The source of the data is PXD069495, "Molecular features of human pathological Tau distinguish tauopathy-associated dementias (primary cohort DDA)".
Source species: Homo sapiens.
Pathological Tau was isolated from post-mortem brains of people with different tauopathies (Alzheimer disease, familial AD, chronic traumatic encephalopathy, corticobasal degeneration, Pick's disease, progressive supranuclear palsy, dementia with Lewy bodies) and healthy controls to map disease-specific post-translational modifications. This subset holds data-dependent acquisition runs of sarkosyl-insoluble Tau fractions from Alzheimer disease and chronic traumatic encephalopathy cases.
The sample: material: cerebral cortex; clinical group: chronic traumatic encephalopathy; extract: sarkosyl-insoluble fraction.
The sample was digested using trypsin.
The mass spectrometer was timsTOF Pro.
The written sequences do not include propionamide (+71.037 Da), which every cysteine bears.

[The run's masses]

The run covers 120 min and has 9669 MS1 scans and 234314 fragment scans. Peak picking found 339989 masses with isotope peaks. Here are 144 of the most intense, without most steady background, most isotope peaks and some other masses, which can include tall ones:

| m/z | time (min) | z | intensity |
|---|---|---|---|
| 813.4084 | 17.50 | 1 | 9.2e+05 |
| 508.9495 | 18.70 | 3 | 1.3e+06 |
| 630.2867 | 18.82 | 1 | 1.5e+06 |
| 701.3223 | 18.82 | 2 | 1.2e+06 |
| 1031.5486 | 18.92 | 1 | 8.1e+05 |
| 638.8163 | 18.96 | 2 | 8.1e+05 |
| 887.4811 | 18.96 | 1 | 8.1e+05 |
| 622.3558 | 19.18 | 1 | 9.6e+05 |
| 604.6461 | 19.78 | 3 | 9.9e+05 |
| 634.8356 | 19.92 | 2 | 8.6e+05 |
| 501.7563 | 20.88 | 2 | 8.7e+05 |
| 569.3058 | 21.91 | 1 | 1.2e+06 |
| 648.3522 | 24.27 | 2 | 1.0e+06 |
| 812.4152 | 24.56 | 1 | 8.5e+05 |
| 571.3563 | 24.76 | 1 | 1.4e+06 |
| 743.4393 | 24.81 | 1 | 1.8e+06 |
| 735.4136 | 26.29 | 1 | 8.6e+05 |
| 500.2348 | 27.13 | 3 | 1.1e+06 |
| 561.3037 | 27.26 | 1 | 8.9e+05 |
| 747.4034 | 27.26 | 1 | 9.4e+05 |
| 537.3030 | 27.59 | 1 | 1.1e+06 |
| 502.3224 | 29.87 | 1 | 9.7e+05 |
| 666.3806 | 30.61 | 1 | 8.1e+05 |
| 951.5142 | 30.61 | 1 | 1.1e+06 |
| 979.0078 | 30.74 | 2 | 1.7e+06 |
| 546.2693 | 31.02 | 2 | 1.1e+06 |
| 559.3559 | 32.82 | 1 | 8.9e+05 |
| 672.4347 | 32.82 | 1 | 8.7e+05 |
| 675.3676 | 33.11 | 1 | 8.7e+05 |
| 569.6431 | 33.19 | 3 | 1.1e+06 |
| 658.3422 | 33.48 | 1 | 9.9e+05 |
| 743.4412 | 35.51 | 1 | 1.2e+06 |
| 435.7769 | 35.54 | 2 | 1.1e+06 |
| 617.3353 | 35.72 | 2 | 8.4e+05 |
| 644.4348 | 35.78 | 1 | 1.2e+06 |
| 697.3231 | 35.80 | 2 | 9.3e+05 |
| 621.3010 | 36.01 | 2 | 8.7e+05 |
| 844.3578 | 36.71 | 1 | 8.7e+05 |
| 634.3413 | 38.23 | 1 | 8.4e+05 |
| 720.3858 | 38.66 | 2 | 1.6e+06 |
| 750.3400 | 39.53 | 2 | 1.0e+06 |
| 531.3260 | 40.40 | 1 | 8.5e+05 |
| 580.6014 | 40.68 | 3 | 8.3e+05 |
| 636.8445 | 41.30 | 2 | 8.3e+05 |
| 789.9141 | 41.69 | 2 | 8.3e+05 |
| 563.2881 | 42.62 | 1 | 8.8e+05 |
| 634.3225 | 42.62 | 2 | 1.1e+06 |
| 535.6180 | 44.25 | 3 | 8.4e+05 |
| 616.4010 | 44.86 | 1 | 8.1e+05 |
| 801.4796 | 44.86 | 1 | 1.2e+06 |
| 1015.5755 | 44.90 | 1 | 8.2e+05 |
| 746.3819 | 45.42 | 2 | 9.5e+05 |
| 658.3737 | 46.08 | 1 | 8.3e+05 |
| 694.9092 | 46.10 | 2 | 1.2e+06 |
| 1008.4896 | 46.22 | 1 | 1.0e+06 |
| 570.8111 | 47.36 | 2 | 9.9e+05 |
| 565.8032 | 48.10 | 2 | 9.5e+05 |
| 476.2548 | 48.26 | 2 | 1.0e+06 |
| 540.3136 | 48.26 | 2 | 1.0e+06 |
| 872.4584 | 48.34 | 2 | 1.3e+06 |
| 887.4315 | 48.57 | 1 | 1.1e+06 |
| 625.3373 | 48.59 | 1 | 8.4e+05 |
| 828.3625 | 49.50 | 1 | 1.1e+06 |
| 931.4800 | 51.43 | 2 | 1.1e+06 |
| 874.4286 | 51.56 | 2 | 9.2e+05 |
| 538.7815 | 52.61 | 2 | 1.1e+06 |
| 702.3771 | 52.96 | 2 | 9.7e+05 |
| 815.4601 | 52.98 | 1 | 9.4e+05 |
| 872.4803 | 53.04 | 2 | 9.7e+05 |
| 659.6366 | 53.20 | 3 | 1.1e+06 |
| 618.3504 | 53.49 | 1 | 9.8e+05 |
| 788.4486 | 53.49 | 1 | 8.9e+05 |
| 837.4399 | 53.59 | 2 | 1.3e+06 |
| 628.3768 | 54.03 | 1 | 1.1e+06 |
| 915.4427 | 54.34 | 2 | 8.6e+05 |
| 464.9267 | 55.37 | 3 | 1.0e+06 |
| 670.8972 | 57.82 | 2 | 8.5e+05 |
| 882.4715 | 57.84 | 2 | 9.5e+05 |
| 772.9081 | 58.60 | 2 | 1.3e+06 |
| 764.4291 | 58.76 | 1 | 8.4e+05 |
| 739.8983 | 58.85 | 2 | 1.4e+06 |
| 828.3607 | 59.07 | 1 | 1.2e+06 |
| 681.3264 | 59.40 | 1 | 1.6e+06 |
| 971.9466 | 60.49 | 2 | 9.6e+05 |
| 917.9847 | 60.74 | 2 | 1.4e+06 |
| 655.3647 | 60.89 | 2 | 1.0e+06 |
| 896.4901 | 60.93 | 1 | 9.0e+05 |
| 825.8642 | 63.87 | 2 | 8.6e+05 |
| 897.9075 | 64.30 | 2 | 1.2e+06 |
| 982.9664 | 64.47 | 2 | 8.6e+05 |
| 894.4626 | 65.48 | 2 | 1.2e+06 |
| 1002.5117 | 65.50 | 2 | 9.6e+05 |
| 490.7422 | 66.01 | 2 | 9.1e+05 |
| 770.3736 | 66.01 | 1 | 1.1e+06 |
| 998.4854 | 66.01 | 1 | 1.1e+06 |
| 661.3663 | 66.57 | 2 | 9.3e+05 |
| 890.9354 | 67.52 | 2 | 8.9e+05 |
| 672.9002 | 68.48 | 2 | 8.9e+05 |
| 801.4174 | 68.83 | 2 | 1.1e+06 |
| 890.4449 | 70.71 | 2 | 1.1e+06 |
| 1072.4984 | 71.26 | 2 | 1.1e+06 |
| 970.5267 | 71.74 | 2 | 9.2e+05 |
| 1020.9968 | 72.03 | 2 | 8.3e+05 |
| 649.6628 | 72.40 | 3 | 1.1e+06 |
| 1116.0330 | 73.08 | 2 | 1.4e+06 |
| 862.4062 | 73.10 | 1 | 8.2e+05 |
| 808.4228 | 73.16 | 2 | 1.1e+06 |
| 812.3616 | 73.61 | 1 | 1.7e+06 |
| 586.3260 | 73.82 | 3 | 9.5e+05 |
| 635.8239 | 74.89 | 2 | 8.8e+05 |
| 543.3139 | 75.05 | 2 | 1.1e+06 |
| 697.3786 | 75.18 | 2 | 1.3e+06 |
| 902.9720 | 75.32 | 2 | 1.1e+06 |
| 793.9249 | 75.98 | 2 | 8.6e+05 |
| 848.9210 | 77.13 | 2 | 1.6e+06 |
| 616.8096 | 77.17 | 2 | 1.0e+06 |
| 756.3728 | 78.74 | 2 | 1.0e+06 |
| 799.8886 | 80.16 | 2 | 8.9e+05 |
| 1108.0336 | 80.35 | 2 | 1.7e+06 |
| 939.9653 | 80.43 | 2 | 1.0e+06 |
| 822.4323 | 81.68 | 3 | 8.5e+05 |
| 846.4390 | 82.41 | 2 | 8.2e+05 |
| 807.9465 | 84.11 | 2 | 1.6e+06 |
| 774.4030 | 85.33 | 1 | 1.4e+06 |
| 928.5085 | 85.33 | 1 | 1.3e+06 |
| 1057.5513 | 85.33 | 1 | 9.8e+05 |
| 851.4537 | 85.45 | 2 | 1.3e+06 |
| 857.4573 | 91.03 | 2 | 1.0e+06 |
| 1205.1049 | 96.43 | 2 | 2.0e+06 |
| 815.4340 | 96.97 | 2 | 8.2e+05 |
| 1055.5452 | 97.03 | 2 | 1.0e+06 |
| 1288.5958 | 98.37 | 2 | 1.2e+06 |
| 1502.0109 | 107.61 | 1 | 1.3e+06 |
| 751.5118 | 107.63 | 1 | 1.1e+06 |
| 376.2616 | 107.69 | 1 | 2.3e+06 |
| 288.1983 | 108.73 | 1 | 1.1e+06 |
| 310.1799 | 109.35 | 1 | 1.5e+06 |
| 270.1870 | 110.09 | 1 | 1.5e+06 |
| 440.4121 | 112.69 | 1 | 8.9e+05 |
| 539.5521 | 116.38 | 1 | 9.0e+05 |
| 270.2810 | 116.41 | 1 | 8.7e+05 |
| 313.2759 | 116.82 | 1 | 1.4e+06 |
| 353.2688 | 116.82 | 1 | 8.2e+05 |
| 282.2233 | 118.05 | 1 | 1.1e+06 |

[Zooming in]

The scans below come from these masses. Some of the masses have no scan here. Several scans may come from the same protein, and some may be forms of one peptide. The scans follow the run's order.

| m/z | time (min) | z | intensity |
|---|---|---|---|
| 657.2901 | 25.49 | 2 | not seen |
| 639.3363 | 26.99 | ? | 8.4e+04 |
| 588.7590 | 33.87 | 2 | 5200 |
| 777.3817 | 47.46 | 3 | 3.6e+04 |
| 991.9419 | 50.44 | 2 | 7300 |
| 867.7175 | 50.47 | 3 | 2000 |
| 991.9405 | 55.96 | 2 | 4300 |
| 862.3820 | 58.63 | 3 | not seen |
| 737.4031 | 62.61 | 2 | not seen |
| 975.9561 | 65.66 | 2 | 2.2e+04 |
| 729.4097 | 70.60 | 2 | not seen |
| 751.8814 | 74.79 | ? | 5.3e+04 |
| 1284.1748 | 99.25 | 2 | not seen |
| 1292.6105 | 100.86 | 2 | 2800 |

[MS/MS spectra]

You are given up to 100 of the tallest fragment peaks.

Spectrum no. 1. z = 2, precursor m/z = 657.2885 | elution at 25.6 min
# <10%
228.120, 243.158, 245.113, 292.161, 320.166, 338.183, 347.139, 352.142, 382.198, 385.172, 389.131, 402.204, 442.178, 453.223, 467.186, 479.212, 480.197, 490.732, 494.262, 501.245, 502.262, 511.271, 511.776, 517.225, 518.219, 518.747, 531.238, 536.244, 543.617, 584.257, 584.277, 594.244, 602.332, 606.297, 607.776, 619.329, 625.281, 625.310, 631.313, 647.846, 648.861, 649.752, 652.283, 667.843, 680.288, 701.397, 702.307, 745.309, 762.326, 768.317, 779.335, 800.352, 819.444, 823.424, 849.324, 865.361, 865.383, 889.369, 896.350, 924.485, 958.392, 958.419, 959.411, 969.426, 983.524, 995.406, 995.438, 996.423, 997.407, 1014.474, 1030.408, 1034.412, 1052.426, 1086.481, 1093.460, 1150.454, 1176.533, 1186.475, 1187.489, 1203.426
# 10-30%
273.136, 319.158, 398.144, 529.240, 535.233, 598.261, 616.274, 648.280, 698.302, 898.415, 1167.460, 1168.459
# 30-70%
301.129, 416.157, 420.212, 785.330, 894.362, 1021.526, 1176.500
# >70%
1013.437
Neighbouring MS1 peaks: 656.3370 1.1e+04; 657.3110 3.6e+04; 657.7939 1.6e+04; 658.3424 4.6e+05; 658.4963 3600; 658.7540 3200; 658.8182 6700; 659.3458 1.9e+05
Putative peptide: HYDLSYDTGDK [firm]
Identified fragments: 319.158 is y3, 420.212 is y4, 535.233 is y5, 698.302 is y6, 785.330 is y7, 898.415 is y8, 1013.437 is y9, 1176.500 is y10, 301.129 is b2, 416.157 is b3, 529.240 is b4, 616.274 is b5, 779.335 is b6, 894.362 is b7, 995.406 is b8, 1052.426 is b9, 1167.460 is b10, 245.113 is y2-NH3, 402.204 is y4-H2O, 517.225 is y5-H2O, 518.219 is y5-NH3, 680.288 is y6-H2O, 768.317 is y7-NH3, 995.438 is y9-H2O, 996.423 is y9-NH3, 398.144 is b3-H2O, 598.261 is b5-H2O, 1034.412 is b9-H2O, 273.136 is a2, 501.245 is a4, 648.280 is p-H2O 2+, 389.131 is internal DTGD, 479.212 is internal YDLS, 1168.459 is b10 isotope

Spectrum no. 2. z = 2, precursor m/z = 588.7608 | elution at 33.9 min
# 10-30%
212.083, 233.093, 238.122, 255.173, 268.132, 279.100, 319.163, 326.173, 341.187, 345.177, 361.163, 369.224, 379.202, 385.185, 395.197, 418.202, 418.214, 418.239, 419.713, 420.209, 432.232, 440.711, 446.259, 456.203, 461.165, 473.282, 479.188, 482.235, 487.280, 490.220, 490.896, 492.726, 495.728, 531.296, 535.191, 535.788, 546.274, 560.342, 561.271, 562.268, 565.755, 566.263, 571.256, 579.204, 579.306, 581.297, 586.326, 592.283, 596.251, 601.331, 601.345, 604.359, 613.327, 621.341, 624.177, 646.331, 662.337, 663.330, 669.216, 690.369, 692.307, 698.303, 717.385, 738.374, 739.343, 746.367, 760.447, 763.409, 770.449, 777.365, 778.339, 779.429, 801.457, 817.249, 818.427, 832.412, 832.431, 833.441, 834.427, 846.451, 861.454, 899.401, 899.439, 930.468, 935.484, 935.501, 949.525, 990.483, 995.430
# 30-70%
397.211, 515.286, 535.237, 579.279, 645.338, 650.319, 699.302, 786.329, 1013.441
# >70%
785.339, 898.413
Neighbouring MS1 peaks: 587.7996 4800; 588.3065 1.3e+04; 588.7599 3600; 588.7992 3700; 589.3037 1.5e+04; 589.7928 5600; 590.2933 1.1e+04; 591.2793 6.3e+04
Relative to scan 1, the neutral mass is about 137.06 Da lighter. Recurring here: that scan's y3, y4, y5, y6, y7, y8 and y9. Moved by the same mass: scan 1's b3 to 279.100 (b2 here).
Putative peptide: YDLSYDTGDK [firm]
Identified fragments: 319.163 is y3, 420.209 is y4, 535.237 is y5, 698.303 is y6, 785.339 is y7, 898.413 is y8, 1013.441 is y9, 279.100 is b2, 440.711 is y8-H2O 2+, 995.430 is y9-H2O

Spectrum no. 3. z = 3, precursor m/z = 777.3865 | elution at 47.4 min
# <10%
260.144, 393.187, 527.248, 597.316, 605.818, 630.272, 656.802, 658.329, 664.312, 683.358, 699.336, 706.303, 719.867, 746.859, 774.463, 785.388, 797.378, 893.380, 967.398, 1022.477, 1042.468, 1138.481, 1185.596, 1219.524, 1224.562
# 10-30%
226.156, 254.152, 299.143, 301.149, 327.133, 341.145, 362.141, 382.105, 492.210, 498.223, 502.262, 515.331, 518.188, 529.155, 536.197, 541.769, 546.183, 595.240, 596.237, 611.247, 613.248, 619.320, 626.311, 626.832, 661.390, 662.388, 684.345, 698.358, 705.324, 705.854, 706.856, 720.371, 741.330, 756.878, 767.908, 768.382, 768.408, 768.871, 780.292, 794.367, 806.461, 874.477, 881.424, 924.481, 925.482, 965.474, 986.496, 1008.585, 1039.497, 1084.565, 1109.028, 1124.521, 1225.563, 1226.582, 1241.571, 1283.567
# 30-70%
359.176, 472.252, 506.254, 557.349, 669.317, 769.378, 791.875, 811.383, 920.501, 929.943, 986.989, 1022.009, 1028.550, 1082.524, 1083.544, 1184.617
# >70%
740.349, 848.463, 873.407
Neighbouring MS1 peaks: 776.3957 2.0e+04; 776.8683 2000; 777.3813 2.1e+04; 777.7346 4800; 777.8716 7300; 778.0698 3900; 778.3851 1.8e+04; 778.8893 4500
Putative peptide: LCALLYGDAEKPAESGGSQPPR [firm]
Identified fragments: 698.358 is y7, 785.388 is y8, 1082.524 is y11, 541.769 is y11 2+, 605.818 is y12 2+, 705.854 is y14 2+, 791.875 is y16 2+, 873.407 is y17 2+, 929.943 is y18 2+, 986.496 is y19 2+, 1022.009 is y20 2+, 1109.028 is y21 2+, 359.176 is b3, 472.252 is b4, 260.144 is a2, 986.989 is y19 2+ isotope

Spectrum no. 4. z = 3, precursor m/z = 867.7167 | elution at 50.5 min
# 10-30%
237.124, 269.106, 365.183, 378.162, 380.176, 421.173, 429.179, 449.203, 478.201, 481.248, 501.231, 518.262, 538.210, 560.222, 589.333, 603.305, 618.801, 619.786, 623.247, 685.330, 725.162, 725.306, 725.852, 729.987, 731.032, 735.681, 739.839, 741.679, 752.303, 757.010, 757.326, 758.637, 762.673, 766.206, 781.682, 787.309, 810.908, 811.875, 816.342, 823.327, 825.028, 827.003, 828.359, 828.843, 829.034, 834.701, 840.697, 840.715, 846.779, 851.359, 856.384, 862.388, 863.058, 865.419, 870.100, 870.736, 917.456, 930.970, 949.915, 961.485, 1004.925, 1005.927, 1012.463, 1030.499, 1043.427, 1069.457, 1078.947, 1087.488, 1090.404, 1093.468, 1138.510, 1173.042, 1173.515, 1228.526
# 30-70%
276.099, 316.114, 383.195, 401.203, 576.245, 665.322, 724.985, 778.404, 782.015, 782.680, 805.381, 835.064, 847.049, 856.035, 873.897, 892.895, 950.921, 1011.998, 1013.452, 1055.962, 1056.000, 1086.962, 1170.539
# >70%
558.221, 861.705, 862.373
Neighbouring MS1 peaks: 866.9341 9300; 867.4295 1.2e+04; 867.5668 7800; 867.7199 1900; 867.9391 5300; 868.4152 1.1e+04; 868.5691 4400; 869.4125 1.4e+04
Putative peptide: EEGLM[Oxidation]QNCNQMHASYLFQQDK [good]
Identified fragments: 518.262 is y4, 665.322 is y5, 778.404 is y6, 618.801 is y10 2+, 805.381 is y13 2+, 1013.452 is y16 2+, 1086.962 is y17 2+, 762.673 is y18 3+, 781.682 is y19 3+, 316.114 is b3, 787.309 is b13 2+, 501.231 is y4-NH3, 739.839 is y12-NH3 2+, 1004.925 is y16-NH3 2+, 558.221 is b5-H2O, 861.705 is p-H2O 3+, 782.015 is y19 3+ isotope

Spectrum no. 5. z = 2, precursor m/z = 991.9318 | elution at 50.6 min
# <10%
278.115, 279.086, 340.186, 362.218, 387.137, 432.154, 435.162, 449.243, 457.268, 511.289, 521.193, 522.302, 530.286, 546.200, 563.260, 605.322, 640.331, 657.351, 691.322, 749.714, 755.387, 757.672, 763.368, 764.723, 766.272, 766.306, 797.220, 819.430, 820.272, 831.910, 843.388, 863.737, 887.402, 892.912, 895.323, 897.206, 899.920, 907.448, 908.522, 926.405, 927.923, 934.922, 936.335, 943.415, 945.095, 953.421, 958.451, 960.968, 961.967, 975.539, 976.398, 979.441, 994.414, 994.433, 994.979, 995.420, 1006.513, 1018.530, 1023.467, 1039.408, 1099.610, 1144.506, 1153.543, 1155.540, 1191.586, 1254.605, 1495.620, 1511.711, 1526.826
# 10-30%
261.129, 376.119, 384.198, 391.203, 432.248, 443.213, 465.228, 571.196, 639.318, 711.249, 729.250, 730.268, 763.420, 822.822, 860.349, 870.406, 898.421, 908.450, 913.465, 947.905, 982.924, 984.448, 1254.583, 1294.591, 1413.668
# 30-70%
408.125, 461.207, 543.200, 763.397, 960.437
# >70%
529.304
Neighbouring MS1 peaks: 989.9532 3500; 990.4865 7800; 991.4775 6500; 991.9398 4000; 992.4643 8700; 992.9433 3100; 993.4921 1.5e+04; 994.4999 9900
Putative peptide: MM[Oxidation]EYGTTM[Oxidation]VSYQPLGDK [fair] / M[Oxidation]MEYGTTM[Oxidation]VSYQPLGDK [speculative]
Identified fragments, taking the likeliest candidate: 432.248 is y4, 529.304 is y5, 657.351 is y6, 907.448 is y8, 1006.513 is y9, 1153.543 is y10, 1254.605 is y11, 926.405 is y16 2+, 279.086 is b2, 408.125 is b3, 571.196 is b4, 729.250 is b6, 511.289 is y5-H2O, 640.331 is y6-NH3, 711.249 is b6-H2O, 766.306 is b7-CH4SO, 982.924 is p-H2O 2+

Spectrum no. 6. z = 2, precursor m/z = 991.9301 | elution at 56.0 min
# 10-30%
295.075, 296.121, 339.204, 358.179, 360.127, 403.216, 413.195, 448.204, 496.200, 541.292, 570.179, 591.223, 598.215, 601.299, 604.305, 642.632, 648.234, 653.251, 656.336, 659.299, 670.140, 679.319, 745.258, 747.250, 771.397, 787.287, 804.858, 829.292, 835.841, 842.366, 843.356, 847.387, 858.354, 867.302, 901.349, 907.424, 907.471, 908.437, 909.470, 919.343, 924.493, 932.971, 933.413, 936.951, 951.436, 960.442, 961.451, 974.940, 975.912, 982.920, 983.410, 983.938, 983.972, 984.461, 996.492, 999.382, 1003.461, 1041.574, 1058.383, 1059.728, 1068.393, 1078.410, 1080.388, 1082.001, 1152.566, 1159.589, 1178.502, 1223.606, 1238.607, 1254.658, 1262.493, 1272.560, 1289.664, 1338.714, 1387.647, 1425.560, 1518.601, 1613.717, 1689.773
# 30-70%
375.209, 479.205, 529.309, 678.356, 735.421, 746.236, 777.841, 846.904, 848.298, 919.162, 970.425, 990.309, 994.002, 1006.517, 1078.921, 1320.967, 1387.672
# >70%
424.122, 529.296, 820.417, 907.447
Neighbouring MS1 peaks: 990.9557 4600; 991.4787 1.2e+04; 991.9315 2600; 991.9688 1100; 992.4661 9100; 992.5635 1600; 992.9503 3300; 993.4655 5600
Putative peptide: M[Oxidation]M[Oxidation]EYGTTMVSYQPLGDK [good]
Identified fragments: 529.296 is y5, 820.417 is y7, 907.447 is y8, 1006.517 is y9, 1238.607 is y11, 295.075 is b2, 424.122 is b3, 745.258 is b6, 1058.383 is b9-H2O, 982.920 is p-H2O 2+, 983.410 is p-NH3 2+

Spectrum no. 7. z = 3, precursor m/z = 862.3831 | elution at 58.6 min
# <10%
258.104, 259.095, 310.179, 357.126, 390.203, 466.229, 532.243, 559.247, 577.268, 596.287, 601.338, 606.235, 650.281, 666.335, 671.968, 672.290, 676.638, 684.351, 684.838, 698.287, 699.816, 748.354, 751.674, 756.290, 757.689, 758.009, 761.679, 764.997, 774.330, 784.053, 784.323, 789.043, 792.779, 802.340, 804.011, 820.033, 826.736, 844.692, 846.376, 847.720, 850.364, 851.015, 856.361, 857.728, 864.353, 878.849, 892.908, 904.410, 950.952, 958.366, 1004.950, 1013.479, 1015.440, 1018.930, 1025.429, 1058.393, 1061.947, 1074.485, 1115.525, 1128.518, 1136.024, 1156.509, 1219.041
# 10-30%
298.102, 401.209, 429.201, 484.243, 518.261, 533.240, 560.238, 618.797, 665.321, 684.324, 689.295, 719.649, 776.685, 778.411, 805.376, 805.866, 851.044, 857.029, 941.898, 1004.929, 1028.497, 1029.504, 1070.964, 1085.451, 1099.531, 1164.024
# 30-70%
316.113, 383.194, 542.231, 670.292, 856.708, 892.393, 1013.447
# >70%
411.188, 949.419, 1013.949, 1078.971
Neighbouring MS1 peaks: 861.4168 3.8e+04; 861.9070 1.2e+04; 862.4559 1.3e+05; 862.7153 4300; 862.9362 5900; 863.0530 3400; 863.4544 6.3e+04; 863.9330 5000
Relative to scan 4, this peptide measures about 16.00 Da lighter. The peaks in common include scan 4's b3, y4, y5, y6, y10 2+, y13 2+ and y16 2+. Shifted by that mass, divided by the ion's charge: that scan's y17 2+ to 1078.971.
Putative peptide: EEGLMQNCNQMHASYLFQQDK [firm]
Identified fragments: 390.203 is y3, 518.261 is y4, 665.321 is y5, 778.411 is y6, 1028.497 is y8, 1099.531 is y9, 618.797 is y10 2+, 684.324 is y11 2+, 748.354 is y12 2+, 805.376 is y13 2+, 892.393 is y14 2+, 949.419 is y15 2+, 1013.447 is y16 2+, 1078.971 is y17 2+, 1164.024 is y19 2+, 259.095 is b2, 316.113 is b3, 429.201 is b4, 560.238 is b5, 802.340 is b7, 1004.929 is y16-NH3 2+, 298.102 is b3-H2O, 411.188 is b4-H2O, 542.231 is b5-H2O, 670.292 is b6-H2O, 784.323 is b7-H2O, 958.366 is b8-H2O, 1025.429 is b17-H2O 2+, 532.243 is a5, 856.708 is p-NH3 3+, 1013.949 is y16 2+ isotope, 1029.504 is y8 isotope

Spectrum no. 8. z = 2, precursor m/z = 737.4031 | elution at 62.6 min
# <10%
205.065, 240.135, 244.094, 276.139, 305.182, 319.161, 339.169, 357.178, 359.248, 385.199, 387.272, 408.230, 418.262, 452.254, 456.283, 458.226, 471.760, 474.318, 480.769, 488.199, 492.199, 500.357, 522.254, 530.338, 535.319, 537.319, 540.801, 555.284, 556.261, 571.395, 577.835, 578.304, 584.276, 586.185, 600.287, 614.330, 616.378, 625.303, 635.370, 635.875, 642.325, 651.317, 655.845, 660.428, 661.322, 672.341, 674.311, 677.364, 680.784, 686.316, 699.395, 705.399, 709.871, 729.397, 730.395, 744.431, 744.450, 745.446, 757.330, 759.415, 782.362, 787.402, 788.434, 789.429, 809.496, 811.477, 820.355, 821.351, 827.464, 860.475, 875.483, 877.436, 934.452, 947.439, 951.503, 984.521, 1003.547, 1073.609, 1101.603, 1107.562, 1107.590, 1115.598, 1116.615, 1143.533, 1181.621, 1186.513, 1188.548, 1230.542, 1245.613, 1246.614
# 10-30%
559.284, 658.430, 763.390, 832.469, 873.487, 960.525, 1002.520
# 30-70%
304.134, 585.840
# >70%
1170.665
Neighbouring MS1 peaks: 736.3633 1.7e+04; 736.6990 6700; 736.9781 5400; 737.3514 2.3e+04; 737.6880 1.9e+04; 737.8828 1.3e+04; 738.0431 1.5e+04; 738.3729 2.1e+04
Putative peptide: M[Oxidation]GVPLQCSALLVR [firm]
Identified fragments: 387.272 is y3, 500.357 is y4, 571.395 is y5, 658.430 is y6, 832.469 is y7, 960.525 is y8, 480.769 is y8 2+, 1073.609 is y9, 537.319 is y9 2+, 1170.665 is y10, 585.840 is y10 2+, 635.370 is y11 2+, 205.065 is b2, 304.134 is b3, 642.325 is b6, 408.230 is y7-NH3 2+, 471.760 is y8-H2O 2+, 240.135 is b3-CH4SO, 625.303 is b6-NH3, 276.139 is a3, 614.330 is a6, 705.399 is p-CH4SO 2+, 635.875 is y11 2+ isotope

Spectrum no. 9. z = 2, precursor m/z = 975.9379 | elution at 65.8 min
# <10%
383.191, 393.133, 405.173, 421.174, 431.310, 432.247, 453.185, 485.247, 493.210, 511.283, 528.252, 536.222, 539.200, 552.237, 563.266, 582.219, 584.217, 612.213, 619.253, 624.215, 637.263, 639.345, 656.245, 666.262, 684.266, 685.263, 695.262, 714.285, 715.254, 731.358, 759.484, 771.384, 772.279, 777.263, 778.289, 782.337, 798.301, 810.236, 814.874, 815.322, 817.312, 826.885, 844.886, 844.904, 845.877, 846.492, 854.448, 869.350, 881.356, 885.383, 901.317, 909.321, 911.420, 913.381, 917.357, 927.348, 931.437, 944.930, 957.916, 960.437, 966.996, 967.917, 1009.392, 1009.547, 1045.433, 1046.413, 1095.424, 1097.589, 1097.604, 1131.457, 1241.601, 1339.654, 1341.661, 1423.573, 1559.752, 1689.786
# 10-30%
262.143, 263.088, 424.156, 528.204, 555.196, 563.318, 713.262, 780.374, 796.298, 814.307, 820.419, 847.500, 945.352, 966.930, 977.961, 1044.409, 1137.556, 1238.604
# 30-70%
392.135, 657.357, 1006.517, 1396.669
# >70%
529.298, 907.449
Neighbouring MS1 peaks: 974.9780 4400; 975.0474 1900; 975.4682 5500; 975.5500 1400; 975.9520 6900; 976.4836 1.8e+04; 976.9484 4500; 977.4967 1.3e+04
Relative to scan 6, this peptide measures about 31.98 Da lighter. Recurring here: that scan's y5, y7, y8, y9 and y11. Moved by the same mass: that scan's b2 to 263.088, b3 to 392.135, b6 to 713.262.
Putative peptide: MMEYGTTMVSYQPLGDK [firm]
Identified fragments: 262.143 is y2, 432.247 is y4, 529.298 is y5, 657.357 is y6, 820.419 is y7, 907.449 is y8, 1006.517 is y9, 1137.556 is y10, 1238.604 is y11, 1339.654 is y12, 1396.669 is y13, 1559.752 is y14, 780.374 is y14 2+, 844.904 is y15 2+, 263.088 is b2, 392.135 is b3, 555.196 is b4, 612.213 is b5, 713.262 is b6, 814.307 is b7, 945.352 is b8, 1044.409 is b9, 1131.457 is b10, 511.283 is y5-H2O, 639.345 is y6-H2O, 771.384 is y14-H2O 2+, 695.262 is b6-H2O, 796.298 is b7-H2O, 927.348 is b8-H2O, 584.217 is a5, 917.357 is a8, 966.930 is p-H2O 2+, 383.191 is internal PLGD, 424.156 is internal MEY

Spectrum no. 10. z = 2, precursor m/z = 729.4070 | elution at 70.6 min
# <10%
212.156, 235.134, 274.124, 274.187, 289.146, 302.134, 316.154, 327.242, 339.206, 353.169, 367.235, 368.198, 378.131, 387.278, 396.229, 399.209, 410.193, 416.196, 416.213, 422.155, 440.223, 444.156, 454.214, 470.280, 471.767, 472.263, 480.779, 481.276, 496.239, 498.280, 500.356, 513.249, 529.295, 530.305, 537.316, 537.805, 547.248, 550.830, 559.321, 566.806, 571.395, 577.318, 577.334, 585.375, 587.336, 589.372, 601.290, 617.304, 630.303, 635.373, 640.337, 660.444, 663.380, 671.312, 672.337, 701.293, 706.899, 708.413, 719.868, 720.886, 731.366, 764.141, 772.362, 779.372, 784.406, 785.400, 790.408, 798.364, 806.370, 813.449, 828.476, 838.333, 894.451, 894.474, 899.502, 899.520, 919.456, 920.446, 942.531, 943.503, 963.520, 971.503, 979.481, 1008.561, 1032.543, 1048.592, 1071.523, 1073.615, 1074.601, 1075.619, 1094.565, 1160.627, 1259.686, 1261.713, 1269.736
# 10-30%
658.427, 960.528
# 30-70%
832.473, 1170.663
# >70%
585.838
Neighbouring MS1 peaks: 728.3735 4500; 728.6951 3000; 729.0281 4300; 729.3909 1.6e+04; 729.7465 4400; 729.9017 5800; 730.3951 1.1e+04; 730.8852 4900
Compared with scan 8, the neutral mass is about 15.99 Da lighter. The peaks in common include scan 8's y6, y7, y8, y9, y9 2+, y10, y10 2+ and y11 2+.
Putative peptide: MGVPLQCSALLVR [firm]
Identified fragments: 274.187 is y2, 387.278 is y3, 500.356 is y4, 571.395 is y5, 658.427 is y6, 832.473 is y7, 960.528 is y8, 1073.615 is y9, 537.316 is y9 2+, 1170.663 is y10, 585.838 is y10 2+, 1269.736 is y11, 635.373 is y11 2+, 498.280 is b5, 1071.523 is b10, 942.531 is y8-H2O, 943.503 is y8-NH3, 471.767 is y8-H2O 2+, 472.263 is y8-NH3 2+, 577.318 is y10-NH3 2+, 470.280 is a5, 720.886 is p-NH3 2+, 339.206 is internal PLQ, 367.235 is internal GVPL, 416.196 is internal LQC, 513.249 is internal PLQC

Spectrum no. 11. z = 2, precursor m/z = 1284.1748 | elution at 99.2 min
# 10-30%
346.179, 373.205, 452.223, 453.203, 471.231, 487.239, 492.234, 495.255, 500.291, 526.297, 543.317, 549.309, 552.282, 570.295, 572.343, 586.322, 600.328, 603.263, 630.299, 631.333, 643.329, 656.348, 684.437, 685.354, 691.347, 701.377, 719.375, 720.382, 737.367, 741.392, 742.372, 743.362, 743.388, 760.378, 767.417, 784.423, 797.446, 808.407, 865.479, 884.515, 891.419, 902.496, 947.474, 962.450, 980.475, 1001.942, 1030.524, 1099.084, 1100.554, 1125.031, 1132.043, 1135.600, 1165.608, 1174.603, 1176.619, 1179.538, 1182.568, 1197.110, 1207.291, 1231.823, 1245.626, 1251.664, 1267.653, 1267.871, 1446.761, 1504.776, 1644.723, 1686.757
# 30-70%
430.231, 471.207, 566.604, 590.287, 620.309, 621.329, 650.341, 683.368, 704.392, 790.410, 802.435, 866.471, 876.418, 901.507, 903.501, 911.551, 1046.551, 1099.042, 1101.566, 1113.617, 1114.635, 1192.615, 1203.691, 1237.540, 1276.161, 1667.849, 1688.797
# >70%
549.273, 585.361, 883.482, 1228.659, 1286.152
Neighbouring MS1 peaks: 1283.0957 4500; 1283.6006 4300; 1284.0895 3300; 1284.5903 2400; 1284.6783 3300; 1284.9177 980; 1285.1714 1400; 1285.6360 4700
Putative peptide: LVSATAGTTVYGAFDPLLAVADICK [firm]
Identified fragments: 549.273 is y4, 620.309 is y5, 719.375 is y6, 790.410 is y7, 903.501 is y8, 1113.617 is y10, 1228.659 is y11, 1446.761 is y13, 1099.084 is y21 2+, 543.317 is b6, 600.328 is b7, 701.377 is b8, 802.435 is b9, 901.507 is b10, 1192.615 is b13, 743.388 is y14-H2O 2+, 683.368 is b8-H2O, 784.423 is b9-H2O, 883.482 is b10-H2O, 1046.551 is b11-H2O, 1174.603 is b13-H2O, 572.343 is a7

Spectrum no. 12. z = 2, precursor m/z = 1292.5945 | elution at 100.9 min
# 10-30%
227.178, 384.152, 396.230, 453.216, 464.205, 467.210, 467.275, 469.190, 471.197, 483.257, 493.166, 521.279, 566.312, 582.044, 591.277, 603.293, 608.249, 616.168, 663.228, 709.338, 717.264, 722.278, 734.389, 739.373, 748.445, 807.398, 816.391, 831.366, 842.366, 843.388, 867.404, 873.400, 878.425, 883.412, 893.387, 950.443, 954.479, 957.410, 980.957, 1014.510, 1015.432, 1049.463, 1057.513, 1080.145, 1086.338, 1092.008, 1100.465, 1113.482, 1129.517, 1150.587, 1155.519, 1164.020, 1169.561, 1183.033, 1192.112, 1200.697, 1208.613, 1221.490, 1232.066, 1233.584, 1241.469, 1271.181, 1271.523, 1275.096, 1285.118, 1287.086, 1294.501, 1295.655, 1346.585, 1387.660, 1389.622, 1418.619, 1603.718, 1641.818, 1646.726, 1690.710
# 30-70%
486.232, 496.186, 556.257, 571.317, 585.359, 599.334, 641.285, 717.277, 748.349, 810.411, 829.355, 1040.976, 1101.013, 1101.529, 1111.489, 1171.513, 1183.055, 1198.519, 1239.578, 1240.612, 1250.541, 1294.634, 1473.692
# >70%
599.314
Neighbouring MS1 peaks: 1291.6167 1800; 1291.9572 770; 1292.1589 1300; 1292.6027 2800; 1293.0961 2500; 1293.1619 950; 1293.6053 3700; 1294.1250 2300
Putative peptide: EIIGWPGGSGDGIFSPGGAISNMYAM [good]
Identified fragments: 384.152 is y3, 829.355 is y7, 957.410 is y9, 1111.489 is y11, 1198.519 is y12, 599.314 is b5, 810.411 is b8, 954.479 is b10, 1239.578 is b13, 1473.692 is b15, 571.317 is a5

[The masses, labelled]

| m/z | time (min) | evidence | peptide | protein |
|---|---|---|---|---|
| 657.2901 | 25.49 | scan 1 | HYDLSYDTGDK | GAD2 |
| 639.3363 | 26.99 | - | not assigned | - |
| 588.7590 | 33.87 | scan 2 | YDLSYDTGDK | GAD2 |
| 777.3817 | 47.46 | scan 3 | LCALLYGDAEKPAESGGSQPPR | GAD2 |
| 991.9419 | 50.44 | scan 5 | MM[Oxidation]EYGTTM[Oxidation]VSYQPLGDK (site uncertain) | GAD2 |
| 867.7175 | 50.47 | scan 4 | EEGLM[Oxidation]QNCNQMHASYLFQQDK | GAD2 |
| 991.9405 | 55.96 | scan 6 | M[Oxidation]M[Oxidation]EYGTTMVSYQPLGDK | GAD2 |
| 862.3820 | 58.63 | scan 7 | EEGLMQNCNQMHASYLFQQDK | GAD2 |
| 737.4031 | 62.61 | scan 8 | M[Oxidation]GVPLQCSALLVR | GAD2 |
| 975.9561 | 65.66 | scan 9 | MMEYGTTMVSYQPLGDK | GAD2 |
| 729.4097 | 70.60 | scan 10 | MGVPLQCSALLVR | GAD2 |
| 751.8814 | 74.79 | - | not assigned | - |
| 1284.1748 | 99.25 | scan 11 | LVSATAGTTVYGAFDPLLAVADICK | GAD2 |
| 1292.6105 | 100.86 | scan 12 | EIIGWPGGSGDGIFSPGGAISNMYAM | GAD2 |

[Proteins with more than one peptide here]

- Scans 1, 2, 3, 4, 5, 6, 7, 8, 9, 10, 11 and 12: 8 peptides of Glutamate decarboxylase 2 (GAD2, Q05329). These scans cover residues 44-65, 226-251, 331-355, 398-442 and 537-553 of its 585 residues.